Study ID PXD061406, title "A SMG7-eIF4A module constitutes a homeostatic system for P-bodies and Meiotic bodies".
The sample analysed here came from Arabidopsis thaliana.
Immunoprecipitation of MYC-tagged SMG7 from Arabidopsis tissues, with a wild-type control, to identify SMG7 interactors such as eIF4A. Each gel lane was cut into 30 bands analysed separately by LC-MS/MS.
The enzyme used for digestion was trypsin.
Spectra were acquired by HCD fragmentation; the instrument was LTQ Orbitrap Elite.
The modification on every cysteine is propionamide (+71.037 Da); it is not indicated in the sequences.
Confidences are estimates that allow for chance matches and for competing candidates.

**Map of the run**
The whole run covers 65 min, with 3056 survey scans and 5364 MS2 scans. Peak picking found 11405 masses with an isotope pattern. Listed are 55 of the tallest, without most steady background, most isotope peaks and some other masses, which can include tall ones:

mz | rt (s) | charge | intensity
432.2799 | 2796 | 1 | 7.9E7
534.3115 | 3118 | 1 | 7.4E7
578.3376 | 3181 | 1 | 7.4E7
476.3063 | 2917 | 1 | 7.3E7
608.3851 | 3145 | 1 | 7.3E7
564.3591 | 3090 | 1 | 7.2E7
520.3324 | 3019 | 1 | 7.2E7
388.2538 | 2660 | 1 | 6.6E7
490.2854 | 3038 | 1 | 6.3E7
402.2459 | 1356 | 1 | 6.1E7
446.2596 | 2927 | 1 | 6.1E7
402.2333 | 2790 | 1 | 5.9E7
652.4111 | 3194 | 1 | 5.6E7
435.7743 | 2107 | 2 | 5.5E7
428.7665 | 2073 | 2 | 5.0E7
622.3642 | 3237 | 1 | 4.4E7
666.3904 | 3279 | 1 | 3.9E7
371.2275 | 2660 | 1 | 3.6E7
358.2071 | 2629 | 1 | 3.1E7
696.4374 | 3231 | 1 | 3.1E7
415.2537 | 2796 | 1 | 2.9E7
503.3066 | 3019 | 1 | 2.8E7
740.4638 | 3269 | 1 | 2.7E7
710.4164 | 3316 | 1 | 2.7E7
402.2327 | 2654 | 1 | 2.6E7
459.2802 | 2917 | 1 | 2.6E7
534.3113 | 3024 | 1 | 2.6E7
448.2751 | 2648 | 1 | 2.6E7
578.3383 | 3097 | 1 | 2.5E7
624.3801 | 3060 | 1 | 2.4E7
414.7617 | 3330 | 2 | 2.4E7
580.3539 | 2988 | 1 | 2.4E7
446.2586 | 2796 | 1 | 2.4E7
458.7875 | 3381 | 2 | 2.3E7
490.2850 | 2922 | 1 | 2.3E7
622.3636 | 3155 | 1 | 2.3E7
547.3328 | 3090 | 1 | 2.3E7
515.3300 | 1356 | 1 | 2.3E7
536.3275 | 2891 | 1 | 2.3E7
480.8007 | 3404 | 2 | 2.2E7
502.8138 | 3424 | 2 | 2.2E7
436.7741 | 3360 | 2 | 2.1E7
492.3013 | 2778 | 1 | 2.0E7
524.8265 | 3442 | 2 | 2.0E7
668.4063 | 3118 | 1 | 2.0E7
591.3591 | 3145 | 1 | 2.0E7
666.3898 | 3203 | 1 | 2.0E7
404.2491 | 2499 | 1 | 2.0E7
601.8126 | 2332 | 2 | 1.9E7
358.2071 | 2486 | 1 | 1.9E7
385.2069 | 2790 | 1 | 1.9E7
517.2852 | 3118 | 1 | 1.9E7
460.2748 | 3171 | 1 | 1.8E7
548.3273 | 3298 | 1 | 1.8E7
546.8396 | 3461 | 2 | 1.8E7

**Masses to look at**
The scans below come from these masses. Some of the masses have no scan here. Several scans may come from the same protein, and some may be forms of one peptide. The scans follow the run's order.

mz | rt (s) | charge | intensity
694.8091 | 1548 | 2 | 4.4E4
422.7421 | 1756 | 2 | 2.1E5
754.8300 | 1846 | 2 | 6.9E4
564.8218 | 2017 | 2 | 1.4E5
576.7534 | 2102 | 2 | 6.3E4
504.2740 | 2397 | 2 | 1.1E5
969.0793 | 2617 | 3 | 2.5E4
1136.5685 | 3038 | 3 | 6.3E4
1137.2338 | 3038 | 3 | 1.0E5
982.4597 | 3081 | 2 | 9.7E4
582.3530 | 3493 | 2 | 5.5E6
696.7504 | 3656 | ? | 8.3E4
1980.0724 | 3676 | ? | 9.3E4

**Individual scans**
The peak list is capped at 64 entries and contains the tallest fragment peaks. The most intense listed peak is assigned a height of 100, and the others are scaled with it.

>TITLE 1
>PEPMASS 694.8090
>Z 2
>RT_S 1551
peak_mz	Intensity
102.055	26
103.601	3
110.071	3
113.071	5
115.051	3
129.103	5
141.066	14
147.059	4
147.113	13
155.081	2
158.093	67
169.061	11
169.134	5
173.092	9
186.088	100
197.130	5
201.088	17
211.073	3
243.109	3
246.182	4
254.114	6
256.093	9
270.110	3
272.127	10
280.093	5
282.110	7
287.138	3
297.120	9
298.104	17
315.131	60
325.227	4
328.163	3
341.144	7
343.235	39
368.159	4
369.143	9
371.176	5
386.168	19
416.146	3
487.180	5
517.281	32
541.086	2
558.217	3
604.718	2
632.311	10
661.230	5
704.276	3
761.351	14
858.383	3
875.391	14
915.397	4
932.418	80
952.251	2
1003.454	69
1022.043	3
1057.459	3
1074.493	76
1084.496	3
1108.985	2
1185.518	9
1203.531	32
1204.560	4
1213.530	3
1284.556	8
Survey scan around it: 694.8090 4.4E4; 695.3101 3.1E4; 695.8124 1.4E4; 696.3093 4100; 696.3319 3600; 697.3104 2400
Fragment ions:
147.113 → y1 +K
246.182 → y2 +V
343.235 → y3 +P
517.281 → y4 +C
632.311 → y5 +D
761.351 → y6 +E
875.391 → y7 +N
932.418 → y8 +G
1003.454 → y9 +A
1074.493 → y10 +A
1203.531 → y11 +E
186.088 → b2 +NA
315.131 → b3 +E
386.168 → b4 +A
129.103 → y1-H2O
325.227 → y3-H2O
915.397 → y8-NH3
1057.459 → y10-NH3
1185.518 → y11-H2O
169.061 → b2-NH3
297.120 → b3-H2O
298.104 → b3-NH3
368.159 → b4-H2O
369.143 → b4-NH3
158.093 → a2
287.138 → a3
169.134 → internal PV-CO
173.092 → internal AE-CO
197.130 → internal PV
201.088 → internal AE
243.109 → internal AGN
254.114 → internal AEA-H2O
272.127 → internal AEA
371.176 → internal CPV
416.146 → internal GNED
102.055 → imm E
Proposed peptide: NAEAAGNEDCPVK, 99%
Source protein: Eukaryotic translation initiation factor 2 subunit alpha homolog (At2g40290, Q9SIZ2)

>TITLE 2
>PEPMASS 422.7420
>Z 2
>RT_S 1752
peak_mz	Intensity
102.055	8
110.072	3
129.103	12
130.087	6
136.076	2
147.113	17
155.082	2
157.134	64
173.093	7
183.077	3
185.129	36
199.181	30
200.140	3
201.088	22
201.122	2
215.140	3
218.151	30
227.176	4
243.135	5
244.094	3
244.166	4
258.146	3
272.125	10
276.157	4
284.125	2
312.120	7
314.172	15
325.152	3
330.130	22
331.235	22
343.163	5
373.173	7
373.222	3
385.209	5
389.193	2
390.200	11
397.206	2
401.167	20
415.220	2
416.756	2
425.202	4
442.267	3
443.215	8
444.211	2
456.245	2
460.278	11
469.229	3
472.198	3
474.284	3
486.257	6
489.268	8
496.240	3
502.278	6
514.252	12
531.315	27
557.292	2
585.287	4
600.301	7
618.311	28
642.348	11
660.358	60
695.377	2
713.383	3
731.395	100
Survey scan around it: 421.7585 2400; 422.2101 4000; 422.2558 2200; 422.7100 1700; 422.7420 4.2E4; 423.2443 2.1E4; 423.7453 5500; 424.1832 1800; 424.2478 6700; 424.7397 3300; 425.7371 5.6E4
Fragment ions:
147.113 → y1 +K
218.151 → y2 +A
331.235 → y3 +L
460.278 → y4 +E
531.315 → y5 +A
660.358 → y6 +E
731.395 → y7 +A
185.129 → b2 +LA
314.172 → b3 +E
385.209 → b4 +A
514.252 → b5 +E
129.103 → y1-H2O
130.087 → y1-NH3
200.140 → y2-H2O
201.122 → y2-NH3
442.267 → y4-H2O
642.348 → y6-H2O
713.383 → y7-H2O
496.240 → b5-H2O
157.134 → a2
486.257 → a5
173.093 → internal AE-CO
183.077 → internal AE-H2O
201.088 → internal AE
215.140 → internal EL-CO
243.135 → internal EL
272.125 → internal AEA
312.120 → internal EAE-H2O
330.130 → internal EAE
401.167 → internal AEAE
443.215 → internal EAEL
102.055 → imm E
Proposed peptide: LAEAELAK, 99%
Source protein: At1g77122 (At1g77122, Q56XE2)

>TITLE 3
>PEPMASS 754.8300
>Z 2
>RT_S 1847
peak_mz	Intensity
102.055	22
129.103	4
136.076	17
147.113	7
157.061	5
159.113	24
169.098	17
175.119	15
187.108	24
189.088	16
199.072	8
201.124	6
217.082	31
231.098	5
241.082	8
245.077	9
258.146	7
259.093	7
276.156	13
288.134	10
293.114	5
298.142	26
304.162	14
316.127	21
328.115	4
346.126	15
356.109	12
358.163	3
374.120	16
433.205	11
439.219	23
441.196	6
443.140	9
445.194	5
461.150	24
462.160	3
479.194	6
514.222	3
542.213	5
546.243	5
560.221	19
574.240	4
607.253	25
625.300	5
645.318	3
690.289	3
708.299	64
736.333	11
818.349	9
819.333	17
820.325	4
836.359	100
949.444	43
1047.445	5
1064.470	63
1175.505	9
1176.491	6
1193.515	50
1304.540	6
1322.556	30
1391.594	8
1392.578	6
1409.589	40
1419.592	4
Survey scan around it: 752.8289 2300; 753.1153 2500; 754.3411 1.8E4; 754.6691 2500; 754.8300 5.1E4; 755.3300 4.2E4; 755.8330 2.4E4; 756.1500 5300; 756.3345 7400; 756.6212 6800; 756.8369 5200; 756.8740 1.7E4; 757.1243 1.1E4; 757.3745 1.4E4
Fragment ions:
175.119 → y1 +R
304.162 → y2 +E
433.205 → y3 +E
607.253 → y4 +C
708.299 → y5 +T
836.359 → y6 +Q
949.444 → y7 +I
1064.470 → y8 +D
1193.515 → y9 +E
1322.556 → y10 +E
1409.589 → y11 +S
187.108 → b2 +VS
445.194 → b4 +EE
560.221 → b5 +D
690.289 → y5-H2O
818.349 → y6-H2O
819.333 → y6-NH3
1047.445 → y8-NH3
1175.505 → y9-H2O
1176.491 → y9-NH3
1304.540 → y10-H2O
169.098 → b2-H2O
298.142 → b3-H2O
542.213 → b5-H2O
159.113 → a2
189.088 → internal SE-CO
199.072 → internal SE-H2O
217.082 → internal SE
231.098 → internal EE-CO
241.082 → internal EE-H2O
245.077 → internal ED
259.093 → internal EE
328.115 → internal SEE-H2O
346.126 → internal SEE
356.109 → internal EED-H2O
358.163 → internal EDI
374.120 → internal EED
461.150 → internal SEED
102.055 → imm E
Proposed peptide: VSEEDIQTCEER, 99%
Source protein: Eukaryotic translation initiation factor 2 subunit alpha homolog (At2g40290, Q9SIZ2)

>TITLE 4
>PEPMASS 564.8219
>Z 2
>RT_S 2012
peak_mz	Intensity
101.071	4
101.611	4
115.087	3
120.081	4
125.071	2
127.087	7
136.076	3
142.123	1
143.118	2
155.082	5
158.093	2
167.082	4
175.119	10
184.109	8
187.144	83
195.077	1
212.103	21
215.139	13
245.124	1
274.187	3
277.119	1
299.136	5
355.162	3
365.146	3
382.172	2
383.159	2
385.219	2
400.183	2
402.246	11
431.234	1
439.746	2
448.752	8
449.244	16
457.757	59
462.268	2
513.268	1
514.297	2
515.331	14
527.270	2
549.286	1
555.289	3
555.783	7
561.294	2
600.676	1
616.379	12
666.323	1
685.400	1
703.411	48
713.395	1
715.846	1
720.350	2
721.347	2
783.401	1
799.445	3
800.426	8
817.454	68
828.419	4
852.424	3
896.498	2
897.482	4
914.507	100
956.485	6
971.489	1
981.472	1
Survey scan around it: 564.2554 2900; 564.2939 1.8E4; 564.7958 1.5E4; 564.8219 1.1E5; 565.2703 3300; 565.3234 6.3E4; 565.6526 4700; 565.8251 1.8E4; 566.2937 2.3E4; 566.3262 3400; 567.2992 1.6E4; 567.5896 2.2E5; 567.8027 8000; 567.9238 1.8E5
Fragment ions:
175.119 → y1 +R
274.187 → y2 +V
402.246 → y3 +Q
515.331 → y4 +I
616.379 → y5 +T
703.411 → y6 +S
817.454 → y7 +N
914.507 → y8 +P
457.757 → y8++
514.297 → y9++ +L
215.139 → b2 +TL
513.268 → b5 +PNS
158.093 → y1-NH3
385.219 → y3-NH3
685.400 → y6-H2O
799.445 → y7-H2O
800.426 → y7-NH3
896.498 → y8-H2O
897.482 → y8-NH3
448.752 → y8-H2O++
449.244 → y8-NH3++
187.144 → a2
184.109 → internal PN-CO
212.103 → internal PN
299.136 → internal PNS
400.183 → internal PNST
101.071 → imm Q
Proposed peptide: TLPNSTIQVR, 99%
Source protein: At1g77122 (At1g77122, Q56XE2)

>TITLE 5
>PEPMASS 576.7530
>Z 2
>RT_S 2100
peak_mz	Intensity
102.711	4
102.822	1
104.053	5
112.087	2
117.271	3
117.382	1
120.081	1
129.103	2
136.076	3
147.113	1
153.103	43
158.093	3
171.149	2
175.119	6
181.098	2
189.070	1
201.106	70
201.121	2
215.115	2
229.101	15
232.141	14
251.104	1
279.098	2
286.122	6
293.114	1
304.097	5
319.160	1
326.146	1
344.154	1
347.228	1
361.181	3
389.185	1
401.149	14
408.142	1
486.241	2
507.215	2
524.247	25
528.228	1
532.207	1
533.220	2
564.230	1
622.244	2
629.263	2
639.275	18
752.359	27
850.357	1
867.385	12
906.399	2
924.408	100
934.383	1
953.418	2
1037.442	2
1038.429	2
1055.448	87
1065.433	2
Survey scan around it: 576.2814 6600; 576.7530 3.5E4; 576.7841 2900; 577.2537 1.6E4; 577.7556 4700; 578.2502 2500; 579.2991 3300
Fragment ions:
175.119 → y1 +R
232.141 → y2 +G
361.181 → y3 +E
524.247 → y4 +Y
639.275 → y5 +D
752.359 → y6 +I
867.385 → y7 +D
924.408 → y8 +G
1055.448 → y9 +M
528.228 → y9++
229.101 → b2 +PM
286.122 → b3 +G
401.149 → b4 +D
629.263 → b6 +ID
158.093 → y1-NH3
215.115 → y2-NH3
344.154 → y3-NH3
622.244 → y5-NH3
850.357 → y7-NH3
906.399 → y8-H2O
1037.442 → y9-H2O
1038.429 → y9-NH3
201.106 → a2
189.070 → internal MG
251.104 → internal DY-CO
279.098 → internal DY
293.114 → internal YE
304.097 → internal MGD
408.142 → internal DYE
104.053 → imm M
112.087 → imm R-NH3
136.076 → imm Y
Proposed peptide: PMGDIDYEGR, 99%
Source protein: DNA/RNA-binding protein Alba-like domain-containing protein (AN1_LOCUS6637, A0A654EPD5)

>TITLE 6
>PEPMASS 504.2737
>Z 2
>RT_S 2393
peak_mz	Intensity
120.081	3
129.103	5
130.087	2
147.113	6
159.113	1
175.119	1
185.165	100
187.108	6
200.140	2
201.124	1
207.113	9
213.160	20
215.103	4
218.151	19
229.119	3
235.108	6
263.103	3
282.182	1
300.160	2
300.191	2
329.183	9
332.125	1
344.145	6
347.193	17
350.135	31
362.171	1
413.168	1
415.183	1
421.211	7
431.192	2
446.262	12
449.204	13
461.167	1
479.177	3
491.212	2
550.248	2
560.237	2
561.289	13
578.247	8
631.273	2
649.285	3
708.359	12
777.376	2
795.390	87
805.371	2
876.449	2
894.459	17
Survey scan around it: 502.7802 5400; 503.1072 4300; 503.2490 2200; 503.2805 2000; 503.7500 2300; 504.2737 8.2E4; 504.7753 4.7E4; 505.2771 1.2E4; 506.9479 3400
Fragment ions:
147.113 → y1 +K
218.151 → y2 +A
347.193 → y3 +E
446.262 → y4 +V
561.289 → y5 +D
708.359 → y6 +F
795.390 → y7 +S
894.459 → y8 +V
213.160 → b2 +LV
300.191 → b3 +S
129.103 → y1-H2O
130.087 → y1-NH3
200.140 → y2-H2O
201.124 → y2-NH3
329.183 → y3-H2O
777.376 → y7-H2O
876.449 → y8-H2O
282.182 → b3-H2O
185.165 → a2
159.113 → internal VS-CO
187.108 → internal VS
207.113 → internal SF-CO
215.103 → internal DV
229.119 → internal VE
235.108 → internal SF
263.103 → internal FD
332.125 → internal SFD-H2O
344.145 → internal DVE
350.135 → internal SFD
362.171 → internal FDV
415.183 → internal DVEA
449.204 → internal VSFD
491.212 → internal FDVE
120.081 → imm F
Proposed peptide: LVSFDVEAK, 99%
Source protein: At1g77122 (At1g77122, Q56XE2)

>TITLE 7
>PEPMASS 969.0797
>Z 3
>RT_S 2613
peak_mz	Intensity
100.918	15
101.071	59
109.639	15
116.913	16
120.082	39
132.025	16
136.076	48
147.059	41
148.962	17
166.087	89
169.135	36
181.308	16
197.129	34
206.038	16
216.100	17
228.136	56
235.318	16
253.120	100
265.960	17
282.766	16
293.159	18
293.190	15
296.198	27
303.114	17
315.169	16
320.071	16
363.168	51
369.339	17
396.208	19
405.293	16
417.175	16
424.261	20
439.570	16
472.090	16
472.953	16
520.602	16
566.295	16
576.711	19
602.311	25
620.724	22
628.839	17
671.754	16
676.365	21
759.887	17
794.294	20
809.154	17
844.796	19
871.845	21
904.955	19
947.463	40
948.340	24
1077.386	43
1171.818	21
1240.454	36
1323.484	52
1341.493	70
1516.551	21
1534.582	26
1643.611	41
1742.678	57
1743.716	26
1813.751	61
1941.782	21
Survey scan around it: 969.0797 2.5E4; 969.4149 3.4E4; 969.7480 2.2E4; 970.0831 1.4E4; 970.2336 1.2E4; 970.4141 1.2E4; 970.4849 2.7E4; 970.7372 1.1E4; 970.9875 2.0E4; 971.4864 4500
Fragment ions:
166.087 → y1 +F
253.120 → y2 +S
676.365 → y6
948.340 → b8
1077.386 → b9 +E
1240.454 → b10 +Y
620.724 → b10++
1341.493 → b11 +T
1643.611 → b13 +CQ
1742.678 → b14 +V
871.845 → b14++
1941.782 → b16 +AQ
363.168 → y3-H2O
947.463 → y10-NH3
1323.484 → b11-H2O
169.135 → internal PV-CO
197.129 → internal PV
216.100 → internal QS
228.136 → internal QV
296.198 → internal PVV
303.114 → internal CQ
315.169 → internal VQS
424.261 → internal PVVQ
101.071 → imm Q
120.082 → imm F
136.076 → imm Y
Proposed peptide: SDEYNSHDEYTCQVAQGSGSPVVQSF, 90%

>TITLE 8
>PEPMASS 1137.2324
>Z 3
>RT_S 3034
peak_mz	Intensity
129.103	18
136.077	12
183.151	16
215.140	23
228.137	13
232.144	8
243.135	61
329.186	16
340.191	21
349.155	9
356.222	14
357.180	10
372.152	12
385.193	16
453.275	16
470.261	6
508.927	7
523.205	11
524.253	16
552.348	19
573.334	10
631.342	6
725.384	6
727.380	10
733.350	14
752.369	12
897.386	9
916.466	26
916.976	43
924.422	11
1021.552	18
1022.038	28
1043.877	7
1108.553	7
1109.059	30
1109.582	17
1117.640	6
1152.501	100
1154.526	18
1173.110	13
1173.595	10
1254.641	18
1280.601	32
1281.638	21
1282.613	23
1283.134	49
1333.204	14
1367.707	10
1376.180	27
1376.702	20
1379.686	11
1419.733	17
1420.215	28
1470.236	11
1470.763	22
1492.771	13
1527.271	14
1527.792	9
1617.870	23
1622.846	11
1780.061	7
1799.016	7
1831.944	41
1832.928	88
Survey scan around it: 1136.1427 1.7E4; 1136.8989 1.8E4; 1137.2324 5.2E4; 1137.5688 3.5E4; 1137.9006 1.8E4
Fragment ions:
232.144 → y2 +GR
524.253 → y4 +YE
752.369 → y6 +ID
924.422 → y8 +GD
1152.501 → y10 +PM
1280.601 → y11 +K
1379.686 → y12 +V
1492.771 → y13 +L
1831.944 → y16 +PIE
916.466 → y16++
1021.552 → y18++ +PI
1108.553 → y19++ +C
1173.110 → y20++ +Q[Deamidated]
1254.641 → y21++ +Y
1283.134 → y22++ +G
1376.180 → y24++ +SV
1470.236 → y26++ +TS
1527.271 → y27++ +N
243.135 → b2 +IE
356.222 → b3 +L
470.261 → b4 +N
727.380 → b7-H2O
1376.702 → b25-H2O++
215.140 → a2
228.137 → internal LN
329.186 → internal LNT
340.191 → internal PIE
357.180 → internal ELN
385.193 → internal CPI
453.275 → internal IPIE
552.348 → internal PIELV
136.077 → imm Y
916.976 → y16++ isotope
1109.059 → y19++ isotope
Proposed peptide: IELNTSSVGYQ[Deamidated]CPIPIELVKPMGDIDYEGR via the M+1 peak, 90%
Source protein: DNA/RNA-binding protein Alba-like domain-containing protein (AN1_LOCUS6637, A0A654EPD5)

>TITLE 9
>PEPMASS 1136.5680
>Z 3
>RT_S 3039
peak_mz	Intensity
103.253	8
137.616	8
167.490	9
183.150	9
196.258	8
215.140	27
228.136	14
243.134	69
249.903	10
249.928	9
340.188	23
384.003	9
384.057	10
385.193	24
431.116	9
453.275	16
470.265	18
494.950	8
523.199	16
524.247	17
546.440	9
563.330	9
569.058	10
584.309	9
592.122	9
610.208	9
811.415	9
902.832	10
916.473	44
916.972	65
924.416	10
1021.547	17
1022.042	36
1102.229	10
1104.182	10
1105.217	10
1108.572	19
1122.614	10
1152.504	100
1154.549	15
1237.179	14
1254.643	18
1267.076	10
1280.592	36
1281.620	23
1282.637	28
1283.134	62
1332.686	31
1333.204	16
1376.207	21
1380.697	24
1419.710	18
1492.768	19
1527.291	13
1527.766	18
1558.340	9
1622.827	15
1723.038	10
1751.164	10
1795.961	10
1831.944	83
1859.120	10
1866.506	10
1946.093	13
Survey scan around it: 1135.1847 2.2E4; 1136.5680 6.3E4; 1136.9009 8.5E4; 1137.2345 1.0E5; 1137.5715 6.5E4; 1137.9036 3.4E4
Fragment ions:
524.247 → y4
924.416 → y8
1152.504 → y10 +PM
1280.592 → y11 +K
1492.768 → y13 +LV
811.415 → y14++ +E
1831.944 → y16 +PI
916.473 → y16++
1021.547 → y18++ +PI
1108.572 → y19++ +C
1282.637 → y22++ +GYQ
243.134 → b2 +IE
470.265 → b4 +LN
1376.207 → b25-H2O++
215.140 → a2
228.136 → internal LN
340.188 → internal PIE
385.193 → internal CPI
453.275 → internal IPIE
523.199 → internal GYQC
916.972 → y16++ isotope
1022.042 → y18++ isotope
1283.134 → y22++ isotope
Proposed peptide: IELNTSSVGYQCPIPIELVKPMGDIDYEGR, 90%
Source protein: DNA/RNA-binding protein Alba-like domain-containing protein (AN1_LOCUS6637, A0A654EPD5)

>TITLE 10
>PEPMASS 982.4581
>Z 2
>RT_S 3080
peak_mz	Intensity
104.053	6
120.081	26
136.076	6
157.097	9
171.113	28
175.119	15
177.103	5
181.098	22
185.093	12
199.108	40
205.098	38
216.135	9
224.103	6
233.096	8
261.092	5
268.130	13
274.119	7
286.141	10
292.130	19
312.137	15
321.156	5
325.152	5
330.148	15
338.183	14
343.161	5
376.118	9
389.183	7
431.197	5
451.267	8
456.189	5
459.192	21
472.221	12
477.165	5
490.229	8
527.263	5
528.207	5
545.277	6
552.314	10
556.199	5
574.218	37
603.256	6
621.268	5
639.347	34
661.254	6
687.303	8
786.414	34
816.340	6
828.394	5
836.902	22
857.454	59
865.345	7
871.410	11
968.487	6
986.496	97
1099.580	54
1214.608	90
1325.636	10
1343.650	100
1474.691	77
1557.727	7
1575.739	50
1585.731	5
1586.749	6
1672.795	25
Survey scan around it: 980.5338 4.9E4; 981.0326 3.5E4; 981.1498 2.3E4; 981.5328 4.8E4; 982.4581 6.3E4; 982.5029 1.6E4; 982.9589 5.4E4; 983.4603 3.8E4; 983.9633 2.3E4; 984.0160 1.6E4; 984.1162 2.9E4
Fragment ions:
175.119 → y1 +R
338.183 → y2 +Y
451.267 → y3 +I
552.314 → y4 +T
639.347 → y5 +S
786.414 → y6 +F
857.454 → y7 +A
986.496 → y8 +E
1099.580 → y9 +I
1214.608 → y10 +D
1343.650 → y11 +E
1474.691 → y12 +M
1575.739 → y13 +T
1672.795 → y14 +P
836.902 → y14++
205.098 → b2 +FG
292.130 → b3 +S
389.183 → b4 +P
490.229 → b5 +T
621.268 → b6 +M
865.345 → b8 +ED
321.156 → y2-NH3
968.487 → y8-H2O
1325.636 → y11-H2O
1557.727 → y13-H2O
828.394 → y14-NH3++
871.410 → y15-H2O++
274.119 → b3-H2O
472.221 → b5-H2O
603.256 → b6-H2O
177.103 → a2
157.097 → internal SP-CO
171.113 → internal PT-CO
181.098 → internal PT-H2O
185.093 → internal SP
199.108 → internal PT
233.096 → internal TM
261.092 → internal ME
268.130 → internal SPT-H2O
286.141 → internal SPT
312.137 → internal PTM-H2O
330.148 → internal PTM
343.161 → internal GSPT
376.118 → internal MED
459.192 → internal PTME
477.165 → internal TMED
574.218 → internal PTMED
687.303 → internal PTMEDI
104.053 → imm M
120.081 → imm F
136.076 → imm Y
Proposed peptide: FGSPTMEDIEAFSTIYR, 99%
Source protein: At1g77122 (At1g77122, Q56XE2)

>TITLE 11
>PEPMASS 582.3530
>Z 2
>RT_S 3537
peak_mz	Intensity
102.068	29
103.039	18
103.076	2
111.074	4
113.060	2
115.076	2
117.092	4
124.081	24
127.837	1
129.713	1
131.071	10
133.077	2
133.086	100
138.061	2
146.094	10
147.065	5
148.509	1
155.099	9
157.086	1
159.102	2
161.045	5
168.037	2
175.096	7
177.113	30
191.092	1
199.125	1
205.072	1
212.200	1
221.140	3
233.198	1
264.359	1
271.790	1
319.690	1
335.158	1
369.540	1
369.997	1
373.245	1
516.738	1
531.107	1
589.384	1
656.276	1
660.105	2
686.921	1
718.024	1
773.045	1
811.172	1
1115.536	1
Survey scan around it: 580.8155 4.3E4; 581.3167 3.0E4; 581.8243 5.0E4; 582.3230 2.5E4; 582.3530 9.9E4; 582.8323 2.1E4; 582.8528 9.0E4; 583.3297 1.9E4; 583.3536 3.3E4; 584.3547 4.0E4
Fragment ions: none made
Proposed peptide: unassigned

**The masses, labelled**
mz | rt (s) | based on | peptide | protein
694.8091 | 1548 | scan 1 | NAEAAGNEDCPVK | At2g40290
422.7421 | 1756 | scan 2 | LAEAELAK | At1g77122 (Q56XE2)
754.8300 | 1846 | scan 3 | VSEEDIQTCEER | At2g40290
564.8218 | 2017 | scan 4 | TLPNSTIQVR | At1g77122 (Q56XE2)
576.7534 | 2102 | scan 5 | PMGDIDYEGR | DNA/RNA-binding protein Alba-like domain-containing protein (A0A654EPD5)
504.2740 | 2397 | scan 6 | LVSFDVEAK | At1g77122 (Q56XE2)
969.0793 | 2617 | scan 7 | SDEYNSHDEYTCQVAQGSGSPVVQSF | -
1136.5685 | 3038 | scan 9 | IELNTSSVGYQCPIPIELVKPMGDIDYEGR | DNA/RNA-binding protein Alba-like domain-containing protein (A0A654EPD5)
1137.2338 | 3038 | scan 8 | IELNTSSVGYQ[Deamidated]CPIPIELVKPMGDIDYEGR via the M+1 peak | DNA/RNA-binding protein Alba-like domain-containing protein (A0A654EPD5)
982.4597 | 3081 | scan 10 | FGSPTMEDIEAFSTIYR | At1g77122 (Q56XE2)
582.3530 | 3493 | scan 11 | probably an ethoxylated polymer, in a series with steps of C2H4O | -
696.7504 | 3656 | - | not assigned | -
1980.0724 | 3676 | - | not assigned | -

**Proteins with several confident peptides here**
- Scans 1 and 3: 2 peptides of Eukaryotic translation initiation factor 2 subunit alpha homolog (At2g40290, Q9SIZ2). These scans cover residues 94-105 and 230-242 of its 344 residues.
- Scans 2, 4, 6 and 10: 4 peptides of At1g77122 (At1g77122, Q56XE2). These scans cover residues 173-182, 190-206, 209-216 and 268-276 of its 323 residues.
- Scans 5, 8 and 9: 2 peptides of DNA/RNA-binding protein Alba-like domain-containing protein (AN1_LOCUS6637, A0A654EPD5). These scans cover residues 115-144 of its 350 residues.